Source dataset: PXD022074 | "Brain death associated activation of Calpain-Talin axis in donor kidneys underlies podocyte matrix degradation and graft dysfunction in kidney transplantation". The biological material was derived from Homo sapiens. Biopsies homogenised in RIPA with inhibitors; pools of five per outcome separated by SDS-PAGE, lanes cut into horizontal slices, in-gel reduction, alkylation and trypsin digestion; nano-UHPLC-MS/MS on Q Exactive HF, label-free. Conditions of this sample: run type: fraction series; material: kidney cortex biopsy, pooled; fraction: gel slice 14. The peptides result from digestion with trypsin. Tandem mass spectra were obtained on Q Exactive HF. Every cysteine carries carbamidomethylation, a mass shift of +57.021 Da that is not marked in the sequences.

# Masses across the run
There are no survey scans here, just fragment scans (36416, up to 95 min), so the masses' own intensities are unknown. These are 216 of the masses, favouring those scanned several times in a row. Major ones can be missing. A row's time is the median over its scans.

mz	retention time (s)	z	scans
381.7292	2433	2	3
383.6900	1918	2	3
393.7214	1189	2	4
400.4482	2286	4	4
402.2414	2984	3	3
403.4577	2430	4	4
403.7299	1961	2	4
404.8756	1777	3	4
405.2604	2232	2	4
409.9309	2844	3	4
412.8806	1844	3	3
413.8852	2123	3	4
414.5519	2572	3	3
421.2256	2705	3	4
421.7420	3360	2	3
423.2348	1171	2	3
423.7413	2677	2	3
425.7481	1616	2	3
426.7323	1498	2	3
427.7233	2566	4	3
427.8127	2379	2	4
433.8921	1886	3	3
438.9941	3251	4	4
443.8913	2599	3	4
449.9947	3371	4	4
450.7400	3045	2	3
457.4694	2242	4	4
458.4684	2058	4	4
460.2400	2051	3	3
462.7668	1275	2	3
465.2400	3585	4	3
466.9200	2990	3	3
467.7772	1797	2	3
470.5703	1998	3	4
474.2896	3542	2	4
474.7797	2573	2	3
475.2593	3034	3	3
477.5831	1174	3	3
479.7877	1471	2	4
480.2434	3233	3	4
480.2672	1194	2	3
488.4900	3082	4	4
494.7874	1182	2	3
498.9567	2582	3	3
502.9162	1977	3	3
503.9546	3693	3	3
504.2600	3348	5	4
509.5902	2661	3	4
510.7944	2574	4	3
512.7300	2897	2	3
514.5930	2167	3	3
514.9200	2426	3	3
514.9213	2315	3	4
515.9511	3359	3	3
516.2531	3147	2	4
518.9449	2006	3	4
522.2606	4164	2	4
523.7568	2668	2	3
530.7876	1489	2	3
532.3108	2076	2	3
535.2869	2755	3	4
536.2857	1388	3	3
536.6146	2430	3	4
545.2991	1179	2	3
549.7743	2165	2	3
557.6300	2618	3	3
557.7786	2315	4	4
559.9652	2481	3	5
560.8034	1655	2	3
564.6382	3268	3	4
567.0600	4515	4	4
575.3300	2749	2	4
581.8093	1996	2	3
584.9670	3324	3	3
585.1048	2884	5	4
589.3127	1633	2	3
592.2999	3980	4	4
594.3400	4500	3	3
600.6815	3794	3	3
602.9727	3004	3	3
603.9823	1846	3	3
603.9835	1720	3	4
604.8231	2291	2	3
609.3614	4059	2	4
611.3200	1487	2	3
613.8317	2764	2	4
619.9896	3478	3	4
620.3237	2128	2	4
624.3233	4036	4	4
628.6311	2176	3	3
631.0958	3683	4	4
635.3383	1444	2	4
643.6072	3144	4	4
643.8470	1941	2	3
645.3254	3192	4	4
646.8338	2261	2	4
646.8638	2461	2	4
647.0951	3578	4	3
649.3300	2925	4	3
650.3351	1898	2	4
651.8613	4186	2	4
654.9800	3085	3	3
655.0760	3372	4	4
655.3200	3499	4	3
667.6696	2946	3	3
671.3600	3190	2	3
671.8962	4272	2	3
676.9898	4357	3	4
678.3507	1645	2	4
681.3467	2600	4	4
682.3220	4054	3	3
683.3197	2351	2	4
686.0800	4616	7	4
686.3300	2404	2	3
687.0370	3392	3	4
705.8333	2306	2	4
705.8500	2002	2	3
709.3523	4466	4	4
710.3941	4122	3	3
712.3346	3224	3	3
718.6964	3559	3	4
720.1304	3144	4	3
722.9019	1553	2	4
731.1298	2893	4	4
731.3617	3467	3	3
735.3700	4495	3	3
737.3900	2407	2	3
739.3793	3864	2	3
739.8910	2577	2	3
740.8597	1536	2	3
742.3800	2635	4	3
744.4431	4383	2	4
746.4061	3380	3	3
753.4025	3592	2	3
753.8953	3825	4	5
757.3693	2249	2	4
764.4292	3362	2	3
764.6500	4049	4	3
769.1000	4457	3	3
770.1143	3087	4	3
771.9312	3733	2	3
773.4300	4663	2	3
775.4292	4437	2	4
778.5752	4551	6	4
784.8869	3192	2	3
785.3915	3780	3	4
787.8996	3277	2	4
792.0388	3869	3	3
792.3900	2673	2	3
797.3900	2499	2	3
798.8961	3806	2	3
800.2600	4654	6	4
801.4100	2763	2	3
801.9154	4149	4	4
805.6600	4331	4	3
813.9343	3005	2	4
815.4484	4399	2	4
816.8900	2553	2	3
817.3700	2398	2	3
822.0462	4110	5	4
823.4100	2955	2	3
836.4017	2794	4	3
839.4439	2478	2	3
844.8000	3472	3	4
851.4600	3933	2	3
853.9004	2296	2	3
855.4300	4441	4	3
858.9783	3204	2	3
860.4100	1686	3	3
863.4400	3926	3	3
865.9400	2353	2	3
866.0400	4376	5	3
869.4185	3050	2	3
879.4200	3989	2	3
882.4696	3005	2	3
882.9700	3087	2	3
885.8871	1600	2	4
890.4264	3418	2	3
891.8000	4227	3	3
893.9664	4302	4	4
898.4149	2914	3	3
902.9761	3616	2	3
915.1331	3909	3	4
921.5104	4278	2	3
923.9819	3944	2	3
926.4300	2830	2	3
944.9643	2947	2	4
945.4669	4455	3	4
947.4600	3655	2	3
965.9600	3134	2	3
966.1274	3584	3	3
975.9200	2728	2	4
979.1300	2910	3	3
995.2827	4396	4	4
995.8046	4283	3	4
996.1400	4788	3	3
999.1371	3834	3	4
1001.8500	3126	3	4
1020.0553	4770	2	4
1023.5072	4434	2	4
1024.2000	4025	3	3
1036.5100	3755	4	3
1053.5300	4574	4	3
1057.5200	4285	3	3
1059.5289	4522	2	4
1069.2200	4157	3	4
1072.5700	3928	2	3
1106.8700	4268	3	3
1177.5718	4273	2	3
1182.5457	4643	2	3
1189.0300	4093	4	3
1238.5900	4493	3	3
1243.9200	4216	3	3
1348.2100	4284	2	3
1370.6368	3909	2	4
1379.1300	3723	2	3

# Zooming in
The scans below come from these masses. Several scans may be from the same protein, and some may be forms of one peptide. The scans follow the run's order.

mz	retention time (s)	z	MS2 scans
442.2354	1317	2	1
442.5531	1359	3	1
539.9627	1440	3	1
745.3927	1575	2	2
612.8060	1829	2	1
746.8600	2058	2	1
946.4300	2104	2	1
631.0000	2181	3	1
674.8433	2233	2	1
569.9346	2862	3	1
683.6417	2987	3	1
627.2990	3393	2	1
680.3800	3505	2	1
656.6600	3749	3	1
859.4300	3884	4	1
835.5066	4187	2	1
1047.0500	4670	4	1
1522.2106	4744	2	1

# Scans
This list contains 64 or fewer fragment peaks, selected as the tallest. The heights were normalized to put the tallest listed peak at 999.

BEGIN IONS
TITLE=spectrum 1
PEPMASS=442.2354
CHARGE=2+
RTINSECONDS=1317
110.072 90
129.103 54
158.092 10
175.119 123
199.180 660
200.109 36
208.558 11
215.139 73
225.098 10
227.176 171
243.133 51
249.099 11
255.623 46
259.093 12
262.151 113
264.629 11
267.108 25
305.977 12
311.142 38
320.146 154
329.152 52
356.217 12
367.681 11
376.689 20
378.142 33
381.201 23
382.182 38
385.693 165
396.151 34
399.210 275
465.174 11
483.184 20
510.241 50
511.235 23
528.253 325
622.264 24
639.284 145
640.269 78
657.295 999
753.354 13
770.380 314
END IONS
Ion assignments: 175.12 is y(1) +R, 262.15 is y(2) +S, 399.21 is y(3) +H, 528.25 is y(4) +E, 264.63 is y(4)++, 657.30 is y(5) +E, 329.15 is y(5)++, 770.38 is y(6) +L, 385.69 is y(6)++, 227.18 is b(2) +LL, 356.22 is b(3) +E, 158.09 is y(1)-NH3, 381.20 is y(3)-H2O, 382.18 is y(3)-NH3, 510.24 is y(4)-H2O, 255.62 is y(4)-H2O++, 639.28 is y(5)-H2O, 640.27 is y(5)-NH3, 320.15 is y(5)-H2O++, 753.35 is y(6)-NH3, 376.69 is y(6)-H2O++, 199.18 is a(2), 215.14 is internal-LE-CO, 225.10 is internal-HS, 243.13 is internal-LE, 249.10 is internal-EH-H2O, 259.09 is internal-EE, 267.11 is internal-EH, 378.14 is internal-EEH-H2O, 396.15 is internal-EEH, 483.18 is internal-EEHS, 110.07 is imm. H
First choice: LLEEHSR
Estimated confidence: 99%
Other candidates: none close

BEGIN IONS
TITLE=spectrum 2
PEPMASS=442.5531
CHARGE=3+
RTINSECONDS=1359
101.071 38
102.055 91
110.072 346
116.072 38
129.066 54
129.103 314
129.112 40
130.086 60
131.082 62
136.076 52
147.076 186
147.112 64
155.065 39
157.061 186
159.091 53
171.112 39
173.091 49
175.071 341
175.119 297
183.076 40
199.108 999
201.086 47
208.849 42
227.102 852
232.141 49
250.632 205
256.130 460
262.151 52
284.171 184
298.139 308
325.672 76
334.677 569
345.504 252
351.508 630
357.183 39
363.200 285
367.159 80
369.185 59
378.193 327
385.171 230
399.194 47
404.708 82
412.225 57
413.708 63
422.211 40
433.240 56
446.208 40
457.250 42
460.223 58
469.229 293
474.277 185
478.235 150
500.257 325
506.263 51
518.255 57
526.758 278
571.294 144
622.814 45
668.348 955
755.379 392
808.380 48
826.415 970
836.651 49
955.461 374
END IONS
Ion assignments: 147.11 is y(1) +K, 457.25 is y(3) +FY, 571.29 is y(4) +N, 199.11 is b(2) +TP, 755.38 is b(7), 378.19 is b(7)++, 129.10 is y(1)-H2O, 130.09 is y(1)-NH3, 369.19 is b(7)-H2O++, 171.11 is a(2), 102.06 is imm. E, 136.08 is imm. Y
First choice: TPDGREVNFYK
Estimated confidence: 85%
Other candidates: none close

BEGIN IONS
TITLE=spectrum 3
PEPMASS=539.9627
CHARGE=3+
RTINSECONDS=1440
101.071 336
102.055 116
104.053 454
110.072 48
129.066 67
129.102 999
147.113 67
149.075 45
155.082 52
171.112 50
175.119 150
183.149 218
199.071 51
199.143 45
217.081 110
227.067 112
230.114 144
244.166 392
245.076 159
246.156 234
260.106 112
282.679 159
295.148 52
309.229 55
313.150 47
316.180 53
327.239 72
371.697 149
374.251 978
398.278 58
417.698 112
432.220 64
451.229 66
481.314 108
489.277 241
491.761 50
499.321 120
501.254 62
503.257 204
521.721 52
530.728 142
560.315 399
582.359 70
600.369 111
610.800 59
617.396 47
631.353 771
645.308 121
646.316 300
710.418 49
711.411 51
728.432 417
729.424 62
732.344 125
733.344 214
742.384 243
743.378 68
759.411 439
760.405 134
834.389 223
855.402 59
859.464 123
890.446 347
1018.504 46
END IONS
Ion assignments: 147.11 is y(1) +K, 374.25 is y(3) +AR, 489.28 is y(4) +D, 560.32 is y(5) +A, 631.35 is y(6) +A, 316.18 is y(6)++, 759.41 is y(7) +Q, 890.45 is y(8) +M, 1018.50 is y(9) +Q, 610.80 is y(11)++ +TT, 646.32 is y(12)++ +A, 327.24 is b(3) +KVV, 398.28 is b(4) +A, 499.32 is b(5) +T, 600.37 is b(6) +T, 728.43 is b(7) +Q, 859.46 is b(8) +M, 129.10 is y(1)-H2O, 742.38 is y(7)-NH3, 371.70 is y(7)-NH3++, 501.25 is y(9)-NH3++, 309.23 is b(3)-H2O, 481.31 is b(5)-H2O, 582.36 is b(6)-H2O, 710.42 is b(7)-H2O, 711.41 is b(7)-NH3, 171.11 is internal-VA, 199.14 is internal-VV, 230.11 is internal-TQ, 260.11 is internal-QM, 101.07 is imm. Q, 104.05 is imm. M
First choice: KVVATTQMQAADARK
Estimated confidence: 99%
Other candidates: none close

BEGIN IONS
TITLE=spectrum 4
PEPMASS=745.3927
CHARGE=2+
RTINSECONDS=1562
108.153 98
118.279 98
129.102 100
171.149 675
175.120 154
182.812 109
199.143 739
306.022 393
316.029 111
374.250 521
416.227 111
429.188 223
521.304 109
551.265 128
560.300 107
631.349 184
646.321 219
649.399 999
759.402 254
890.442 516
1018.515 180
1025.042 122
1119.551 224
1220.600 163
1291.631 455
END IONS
Against scan 3, this peptide measures about 128.10 Da lighter. Shared peaks include that scan's y(3), y(6), y(7), y(8), y(9) and y(12)++. Moved by the same mass: that scan's b(3) to 199.14 (b(2) here).
Ion assignments: 374.25 is y(3) +ARK, 631.35 is y(6) +AAD, 759.40 is y(7) +Q, 890.44 is y(8) +M, 1018.52 is y(9) +Q, 1119.55 is y(10) +T, 1220.60 is y(11) +T, 1291.63 is y(12) +A, 646.32 is y(12)++, 199.14 is b(2) +VV, 129.10 is y(1)-H2O, 171.15 is a(2)
First choice: VVATTQMQAADARK
Estimated confidence: 99%
Other candidates: none close

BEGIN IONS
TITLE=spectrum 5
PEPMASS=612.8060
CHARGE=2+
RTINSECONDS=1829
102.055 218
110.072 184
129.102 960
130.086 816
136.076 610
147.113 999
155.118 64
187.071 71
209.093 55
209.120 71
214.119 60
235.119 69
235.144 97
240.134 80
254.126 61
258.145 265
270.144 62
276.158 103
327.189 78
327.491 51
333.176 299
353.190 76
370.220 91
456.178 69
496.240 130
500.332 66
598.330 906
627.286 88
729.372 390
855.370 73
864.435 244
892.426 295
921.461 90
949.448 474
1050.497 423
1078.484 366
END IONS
Ion assignments: 147.11 is y(1) +K, 276.16 is y(2) +E, 333.18 is y(3) +G, 496.24 is y(4) +Y, 627.29 is y(5) +M, 214.12 is b(2) +VN, 370.22 is b(3) +R, 598.33 is b(5) +LD, 729.37 is b(6) +M, 892.43 is b(7) +Y, 949.45 is b(8) +G, 1078.48 is b(9) +E, 129.10 is y(1)-H2O, 130.09 is y(1)-NH3, 258.15 is y(2)-H2O, 353.19 is b(3)-NH3, 864.44 is a(7), 921.46 is a(8), 1050.50 is a(9), 187.07 is internal-GE, 102.06 is imm. E, 136.08 is imm. Y
First choice: VNRLDMYGEK
Estimated confidence: 99%
Other candidates: none close

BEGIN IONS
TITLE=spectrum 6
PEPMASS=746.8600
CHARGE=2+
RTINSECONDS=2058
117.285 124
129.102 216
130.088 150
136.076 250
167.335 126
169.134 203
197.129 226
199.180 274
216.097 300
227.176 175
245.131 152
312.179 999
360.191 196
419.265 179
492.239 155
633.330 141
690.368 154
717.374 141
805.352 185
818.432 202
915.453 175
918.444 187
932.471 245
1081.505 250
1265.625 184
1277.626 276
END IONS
Ion assignments: 312.18 is y(2) +HR, 805.35 is y(6), 918.44 is y(7) +I, 1081.51 is y(8) +Y, 1277.63 is y(10) +PV, 216.10 is b(2) +SQ, 169.13 is internal-PV-CO, 197.13 is internal-PV, 360.19 is internal-PVY, 136.08 is imm. Y
First choice: SQPVYIQYSN(deam)HR
Estimated confidence: 80%
Other candidates: none close

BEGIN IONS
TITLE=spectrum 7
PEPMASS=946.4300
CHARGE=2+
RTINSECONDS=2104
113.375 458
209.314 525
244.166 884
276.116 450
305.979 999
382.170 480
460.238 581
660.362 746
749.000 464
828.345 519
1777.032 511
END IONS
Ion assignments: 244.17 is y(2) +PK, 460.24 is y(4) +SE, 660.36 is y(6) +SL
First choice: ANDEANQSDTSVSLSEPK
Estimated confidence: 60%
Other candidates: none close

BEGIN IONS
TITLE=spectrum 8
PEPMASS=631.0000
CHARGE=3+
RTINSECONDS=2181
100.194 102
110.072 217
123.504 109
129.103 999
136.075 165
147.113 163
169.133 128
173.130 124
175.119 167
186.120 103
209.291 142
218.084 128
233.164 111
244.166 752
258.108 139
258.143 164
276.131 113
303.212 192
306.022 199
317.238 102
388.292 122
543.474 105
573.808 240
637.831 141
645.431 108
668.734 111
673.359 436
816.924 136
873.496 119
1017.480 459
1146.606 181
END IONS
Ion assignments: 175.12 is y(1) +R, 303.21 is y(2) +K, 1146.61 is y(10), 573.81 is y(10)++, 637.83 is y(12)++ +GA, 816.92 is y(16)++, 258.14 is b(3) +SGL, 673.36 is b(8)
First choice: SGLSSLAGAPSLKDSESKR via the M+1 peak
Estimated confidence: 90%
Other candidates: none close

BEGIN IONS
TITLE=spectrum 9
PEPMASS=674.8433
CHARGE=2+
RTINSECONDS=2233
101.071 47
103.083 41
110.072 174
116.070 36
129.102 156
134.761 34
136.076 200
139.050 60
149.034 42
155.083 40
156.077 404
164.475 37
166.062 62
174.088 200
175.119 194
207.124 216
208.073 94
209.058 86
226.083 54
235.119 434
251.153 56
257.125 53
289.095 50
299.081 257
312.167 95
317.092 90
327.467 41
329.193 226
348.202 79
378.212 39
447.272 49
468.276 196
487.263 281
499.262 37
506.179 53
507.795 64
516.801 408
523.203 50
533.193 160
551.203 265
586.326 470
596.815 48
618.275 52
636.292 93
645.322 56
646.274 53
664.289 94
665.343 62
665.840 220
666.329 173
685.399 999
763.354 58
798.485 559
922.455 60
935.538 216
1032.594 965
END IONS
Ion assignments: 175.12 is y(1) +R, 329.19 is y(3) +PG, 487.26 is y(5) +GT, 586.33 is y(6) +V, 685.40 is y(7) +V, 798.49 is y(8) +I, 935.54 is y(9) +H, 468.28 is y(9)++, 1032.59 is y(10) +P, 516.80 is y(10)++, 596.82 is y(11)++ +C, 317.09 is b(2) +(ac)-NC, 551.20 is b(4) +PH, 664.29 is b(5) +I, 763.35 is b(6) +V, 312.17 is y(3)-NH3, 507.80 is y(10)-H2O++, 299.08 is b(2)-H2O, 533.19 is b(4)-H2O, 646.27 is b(5)-H2O, 289.10 is a(2), 636.29 is a(5), 665.84 is precursor-H2O++, 666.33 is precursor-NH3++, 155.08 is internal-PG, 207.12 is internal-PH-CO, 235.12 is internal-PH, 251.15 is internal-HI, 348.20 is internal-PHI, 447.27 is internal-PHIV, 110.07 is imm. H
First choice: (ac)-NCPHIVVGTPGR
Estimated confidence: 85%
Other candidates: none close

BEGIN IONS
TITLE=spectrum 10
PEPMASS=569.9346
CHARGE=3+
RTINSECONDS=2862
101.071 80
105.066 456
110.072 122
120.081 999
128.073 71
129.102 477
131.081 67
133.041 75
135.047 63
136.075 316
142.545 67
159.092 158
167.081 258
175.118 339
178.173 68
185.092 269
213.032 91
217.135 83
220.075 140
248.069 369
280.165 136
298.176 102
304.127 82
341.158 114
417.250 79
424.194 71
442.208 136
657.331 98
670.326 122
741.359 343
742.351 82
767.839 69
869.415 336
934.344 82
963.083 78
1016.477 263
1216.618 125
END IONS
Ion assignments: 175.12 is y(1) +R, 670.33 is y(5), 741.36 is y(6) +A, 869.42 is y(7) +Q, 1016.48 is y(8) +F, 1216.62 is y(10) +SL, 657.33 is y(11)++ +P, 248.07 is b(2) +SC, 220.08 is a(2), 167.08 is internal-PS-H2O, 185.09 is internal-PS, 280.17 is internal-PSL-H2O, 298.18 is internal-PSL, 101.07 is imm. Q, 110.07 is imm. H, 120.08 is imm. F, 133.04 is imm. C(cam)
First choice: SCFPSLFQAEQTHR
Estimated confidence: 99%
Other candidates: none close

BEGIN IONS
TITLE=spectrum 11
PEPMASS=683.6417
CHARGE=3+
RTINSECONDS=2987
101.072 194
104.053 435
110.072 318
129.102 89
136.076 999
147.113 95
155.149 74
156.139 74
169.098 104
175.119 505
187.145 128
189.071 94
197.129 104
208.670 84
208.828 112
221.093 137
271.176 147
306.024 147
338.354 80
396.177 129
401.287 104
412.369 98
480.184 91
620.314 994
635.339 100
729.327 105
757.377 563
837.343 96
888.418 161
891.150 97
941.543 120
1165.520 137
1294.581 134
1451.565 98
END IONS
Ion assignments: 175.12 is y(1) +R, 620.31 is y(5), 757.38 is y(6) +H, 888.42 is y(7) +M, 1165.52 is y(9) +NY, 221.09 is b(2) +YG, 189.07 is internal-GM, 101.07 is imm. Q, 104.05 is imm. M, 110.07 is imm. H, 136.08 is imm. Y
First choice: YGMQLYQNYMHPYQGR
Estimated confidence: 90%
Other candidates: none close

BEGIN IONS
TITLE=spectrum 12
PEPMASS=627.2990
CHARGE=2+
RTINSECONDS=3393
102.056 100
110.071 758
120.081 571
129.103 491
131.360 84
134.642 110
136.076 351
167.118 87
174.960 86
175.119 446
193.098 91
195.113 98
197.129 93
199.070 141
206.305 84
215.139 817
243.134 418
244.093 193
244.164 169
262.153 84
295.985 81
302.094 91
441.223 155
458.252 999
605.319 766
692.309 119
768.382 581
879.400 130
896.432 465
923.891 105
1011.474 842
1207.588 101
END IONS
Ion assignments: 175.12 is y(1) +R, 458.25 is y(3) +PW, 605.32 is y(4) +F, 768.38 is y(5) +Y, 896.43 is y(6) +Q, 1011.47 is y(7) +D, 243.13 is b(2) +LE, 441.22 is y(3)-NH3, 215.14 is a(2), 244.09 is internal-DQ, 102.06 is imm. E, 120.08 is imm. F, 136.08 is imm. Y
First choice: LEDQYFPWR
Estimated confidence: 99%
Other candidates: none close

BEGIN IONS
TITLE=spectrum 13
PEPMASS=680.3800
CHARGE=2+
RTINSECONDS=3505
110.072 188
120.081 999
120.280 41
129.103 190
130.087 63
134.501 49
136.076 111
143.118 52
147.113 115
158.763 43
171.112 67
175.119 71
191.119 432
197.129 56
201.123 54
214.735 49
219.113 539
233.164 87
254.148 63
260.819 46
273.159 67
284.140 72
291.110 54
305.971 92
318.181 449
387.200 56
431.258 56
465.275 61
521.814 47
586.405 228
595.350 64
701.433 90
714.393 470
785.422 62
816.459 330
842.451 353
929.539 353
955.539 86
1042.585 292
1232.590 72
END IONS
Ion assignments: 147.11 is y(1) +K, 431.26 is y(5), 714.39 is y(7) +PW, 785.42 is y(8) +A, 842.45 is y(9) +G, 955.54 is y(10) +L, 1042.59 is y(11) +S, 219.11 is b(2) +AF, 318.18 is b(3) +V, 129.10 is y(1)-H2O, 130.09 is y(1)-NH3, 201.12 is y(2)-NH3, 387.20 is b(4)-H2O, 191.12 is a(2), 284.14 is internal-PW, 120.08 is imm. F
First choice: AFVSLGAPWGGVAK
Estimated confidence: 90%
Other candidates: none close
Probable second peptide in the scan: GLFIIDDKGILR (2+, m/z 680.40): 171.11 is b(2), 175.12 is y(1), 586.41 is y(5), 701.43 is y(6), 816.46 is y(7), 929.54 is y(8)

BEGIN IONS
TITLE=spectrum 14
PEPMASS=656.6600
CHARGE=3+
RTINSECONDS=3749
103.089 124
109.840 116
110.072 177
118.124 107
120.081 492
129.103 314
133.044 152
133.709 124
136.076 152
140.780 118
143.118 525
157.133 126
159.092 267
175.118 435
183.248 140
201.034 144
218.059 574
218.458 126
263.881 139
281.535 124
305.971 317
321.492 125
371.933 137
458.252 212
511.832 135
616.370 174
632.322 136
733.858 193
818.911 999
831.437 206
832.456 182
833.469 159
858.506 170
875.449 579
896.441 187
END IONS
Ion assignments: 175.12 is y(1) +R, 458.25 is y(3) +PW, 896.44 is y(6) +QYF, 733.86 is y(11)++, 818.91 is y(13)++ +GI, 875.45 is y(14)++ +L, 218.06 is b(2) +GC, 120.08 is imm. F, 133.04 is imm. C(cam), 136.08 is imm. Y, 159.09 is imm. W
First choice: GCLGIGRLEDQYFPWR via the M+1 peak
Estimated confidence: 90%
Other candidates: none close

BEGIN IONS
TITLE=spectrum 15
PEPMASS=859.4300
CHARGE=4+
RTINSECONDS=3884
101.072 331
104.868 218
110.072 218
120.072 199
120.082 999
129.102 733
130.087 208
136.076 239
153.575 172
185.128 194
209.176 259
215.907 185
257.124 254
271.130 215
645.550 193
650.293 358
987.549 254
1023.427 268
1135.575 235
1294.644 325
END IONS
Ion assignments: 1135.58 is y(9), 650.29 is b(5), 1023.43 is b(8) +PM(ox)E, 129.10 is y(1)-H2O, 130.09 is y(1)-NH3, 1294.64 is b(22)-NH3++, 257.12 is internal-QQ, 101.07 is imm. Q, 110.07 is imm. H, 120.08 is imm. F, 136.08 is imm. Y
First choice: KFMQDPM(ox)EIFVDDETKLTLHGLQQYYVK via the M+2 peak
Estimated confidence: 55%
Other candidates: none close

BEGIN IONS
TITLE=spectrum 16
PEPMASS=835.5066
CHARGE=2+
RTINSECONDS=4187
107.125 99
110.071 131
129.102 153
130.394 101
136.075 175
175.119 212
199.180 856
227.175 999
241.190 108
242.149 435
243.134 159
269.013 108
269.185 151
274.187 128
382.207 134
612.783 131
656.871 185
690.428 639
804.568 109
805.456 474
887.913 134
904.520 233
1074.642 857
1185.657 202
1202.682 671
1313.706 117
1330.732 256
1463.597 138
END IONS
Ion assignments: 175.12 is y(1) +R, 274.19 is y(2) +V, 690.43 is y(6), 805.46 is y(7) +D, 904.52 is y(8) +V, 1202.68 is y(11) +QGL, 227.18 is b(2) +LI, 1185.66 is y(11)-NH3, 656.87 is y(12)-H2O++, 199.18 is a(2), 242.15 is internal-IQ
First choice: LIIQQGLVDGVFLVR
Estimated confidence: 99%
Other candidates: none close

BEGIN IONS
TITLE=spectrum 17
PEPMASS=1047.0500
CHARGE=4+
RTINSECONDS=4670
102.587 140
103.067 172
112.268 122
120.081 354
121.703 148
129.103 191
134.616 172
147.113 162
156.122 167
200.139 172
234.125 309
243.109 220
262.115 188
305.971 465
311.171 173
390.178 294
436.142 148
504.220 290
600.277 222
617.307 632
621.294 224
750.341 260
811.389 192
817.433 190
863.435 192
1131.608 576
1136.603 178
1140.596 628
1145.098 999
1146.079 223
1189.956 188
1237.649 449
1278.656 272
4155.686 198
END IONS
Ion assignments: 147.11 is y(1) +K, 621.29 is y(6), 750.34 is y(7) +E, 863.44 is y(8) +I, 1237.65 is y(11) +NLF, 1145.10 is y(21)++, 1140.60 is y(32)+++, 262.12 is b(2) +NF, 390.18 is b(3) +Q, 504.22 is b(4) +N, 617.31 is b(5) +I, 129.10 is y(1)-H2O, 1136.60 is y(21)-NH3++, 600.28 is b(5)-NH3, 234.13 is a(2), 243.11 is internal-QN, 120.08 is imm. F
First choice: NFQNIFPPSATLHLSNIPPSVTVDDLKNLFIEAGCSVK via the M+2 peak
Estimated confidence: 80%
Other candidates: NFQNIFPPSATLHLSN(deam)IPPSVTVDDLKNLFIEAGCSVK via the M+1 peak, probability 10%
Either deamidation, or the instrument picked a heavier isotope.

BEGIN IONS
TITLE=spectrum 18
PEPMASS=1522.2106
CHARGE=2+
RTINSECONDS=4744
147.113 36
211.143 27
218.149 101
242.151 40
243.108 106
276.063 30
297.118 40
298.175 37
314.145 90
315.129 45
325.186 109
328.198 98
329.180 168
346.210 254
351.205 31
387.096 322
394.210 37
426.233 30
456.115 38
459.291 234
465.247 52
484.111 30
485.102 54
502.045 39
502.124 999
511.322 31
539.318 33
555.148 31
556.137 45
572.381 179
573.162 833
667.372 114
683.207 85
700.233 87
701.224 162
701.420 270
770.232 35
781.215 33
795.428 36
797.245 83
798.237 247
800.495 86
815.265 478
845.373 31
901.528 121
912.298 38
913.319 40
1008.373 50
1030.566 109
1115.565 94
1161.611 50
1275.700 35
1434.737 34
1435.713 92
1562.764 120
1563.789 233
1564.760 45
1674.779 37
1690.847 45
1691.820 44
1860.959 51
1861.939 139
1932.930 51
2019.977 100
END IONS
Ion assignments: 147.11 is y(1) +K, 218.15 is y(2) +A, 346.21 is y(3) +Q, 459.29 is y(4) +L, 572.38 is y(5) +L, 701.42 is y(6) +E, 800.50 is y(7) +V, 901.53 is y(8) +T, 1030.57 is y(9) +E, 1161.61 is y(10) +M, 1434.74 is y(12) +CL, 1562.76 is y(14) +GA, 1690.85 is y(15) +Q, 1860.96 is y(17) +GL, 276.06 is b(2) +CD, 387.10 is b(3) +Q(-nh3), 502.12 is b(4) +D, 573.16 is b(5) +A, 701.22 is b(6) +Q, 815.27 is b(7) +N, 912.30 is b(8) +P, 328.20 is y(3)-H2O, 329.18 is y(3)-NH3, 484.11 is b(4)-H2O, 485.10 is b(4)-NH3, 555.15 is b(5)-H2O, 556.14 is b(5)-NH3, 683.21 is b(6)-H2O, 797.25 is b(7)-H2O, 798.24 is b(7)-NH3, 1008.37 is b(9)-NH3, 211.14 is internal-PL, 242.15 is internal-LQ, 243.11 is internal-QN, 298.18 is internal-PLS, 314.15 is internal-AQN, 315.13 is internal-DAQ, 325.19 is internal-NPL, 426.23 is internal-PLSAG, 539.32 is internal-PLSAGL
First choice: CDQ(-nh3)DAQNPLSAGLQGACLMETVELLQAK
Estimated confidence: 75%
Other candidates: none close

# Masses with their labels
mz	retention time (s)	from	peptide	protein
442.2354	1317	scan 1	LLEEHSR	ALDH4A1
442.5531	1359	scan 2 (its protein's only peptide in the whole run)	TPDGREVNFYK	PDE6C (rests on one peptide)
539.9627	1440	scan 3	KVVATTQMQAADARK	ANPEP
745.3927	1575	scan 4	VVATTQMQAADARK	ANPEP
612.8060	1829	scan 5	VNRLDMYGEK	AP3M1 (or a close relative)
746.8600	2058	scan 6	SQPVYIQYSN(deam)HR (uncertain)	PTBP3, if the peptide is right
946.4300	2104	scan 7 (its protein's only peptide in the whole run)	ANDEANQSDTSVSLSEPK (uncertain)	CEP43, if the peptide is right (rests on one peptide)
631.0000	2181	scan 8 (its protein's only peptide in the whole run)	SGLSSLAGAPSLKDSESKR via the M+1 peak	CEP43 (rests on one peptide)
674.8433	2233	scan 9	(ac)-NCPHIVVGTPGR	DDX39B
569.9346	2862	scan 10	SCFPSLFQAEQTHR	PPOX
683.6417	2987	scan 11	YGMQLYQNYMHPYQGR	GRB14
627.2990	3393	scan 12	LEDQYFPWR	RCC1L
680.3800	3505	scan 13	AFVSLGAPWGGVAK	PLA2G15
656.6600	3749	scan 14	GCLGIGRLEDQYFPWR via the M+1 peak	RCC1L
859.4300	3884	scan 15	KFMQDPM(ox)EIFVDDETKLTLHGLQQYYVK via the M+2 peak (uncertain)	DDX39B, if the peptide is right
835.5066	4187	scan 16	LIIQQGLVDGVFLVR	GRB14
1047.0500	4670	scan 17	NFQNIFPPSATLHLSNIPPSVTVDDLKNLFIEAGCSVK via the M+2 peak (uncertain)	PTBP3
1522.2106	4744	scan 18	CDQ(-nh3)DAQNPLSAGLQGACLMETVELLQAK (uncertain)	DCTN2, if the peptide is right

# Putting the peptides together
- Scans 3 and 4: 2 peptides of Aminopeptidase N (ANPEP, P15144). These scans cover residues 205-219 of its 967 residues.
- Scans 11 and 16: 2 peptides of Growth factor receptor-bound protein 14 (GRB14, Q14449). These scans cover residues 342-357 and 452-466 of its 540 residues.
- Scans 12 and 14: 2 peptides of RCC1-like G exchanging factor-like protein (RCC1L, Q96I51). These scans cover residues 424-439 of its 464 residues.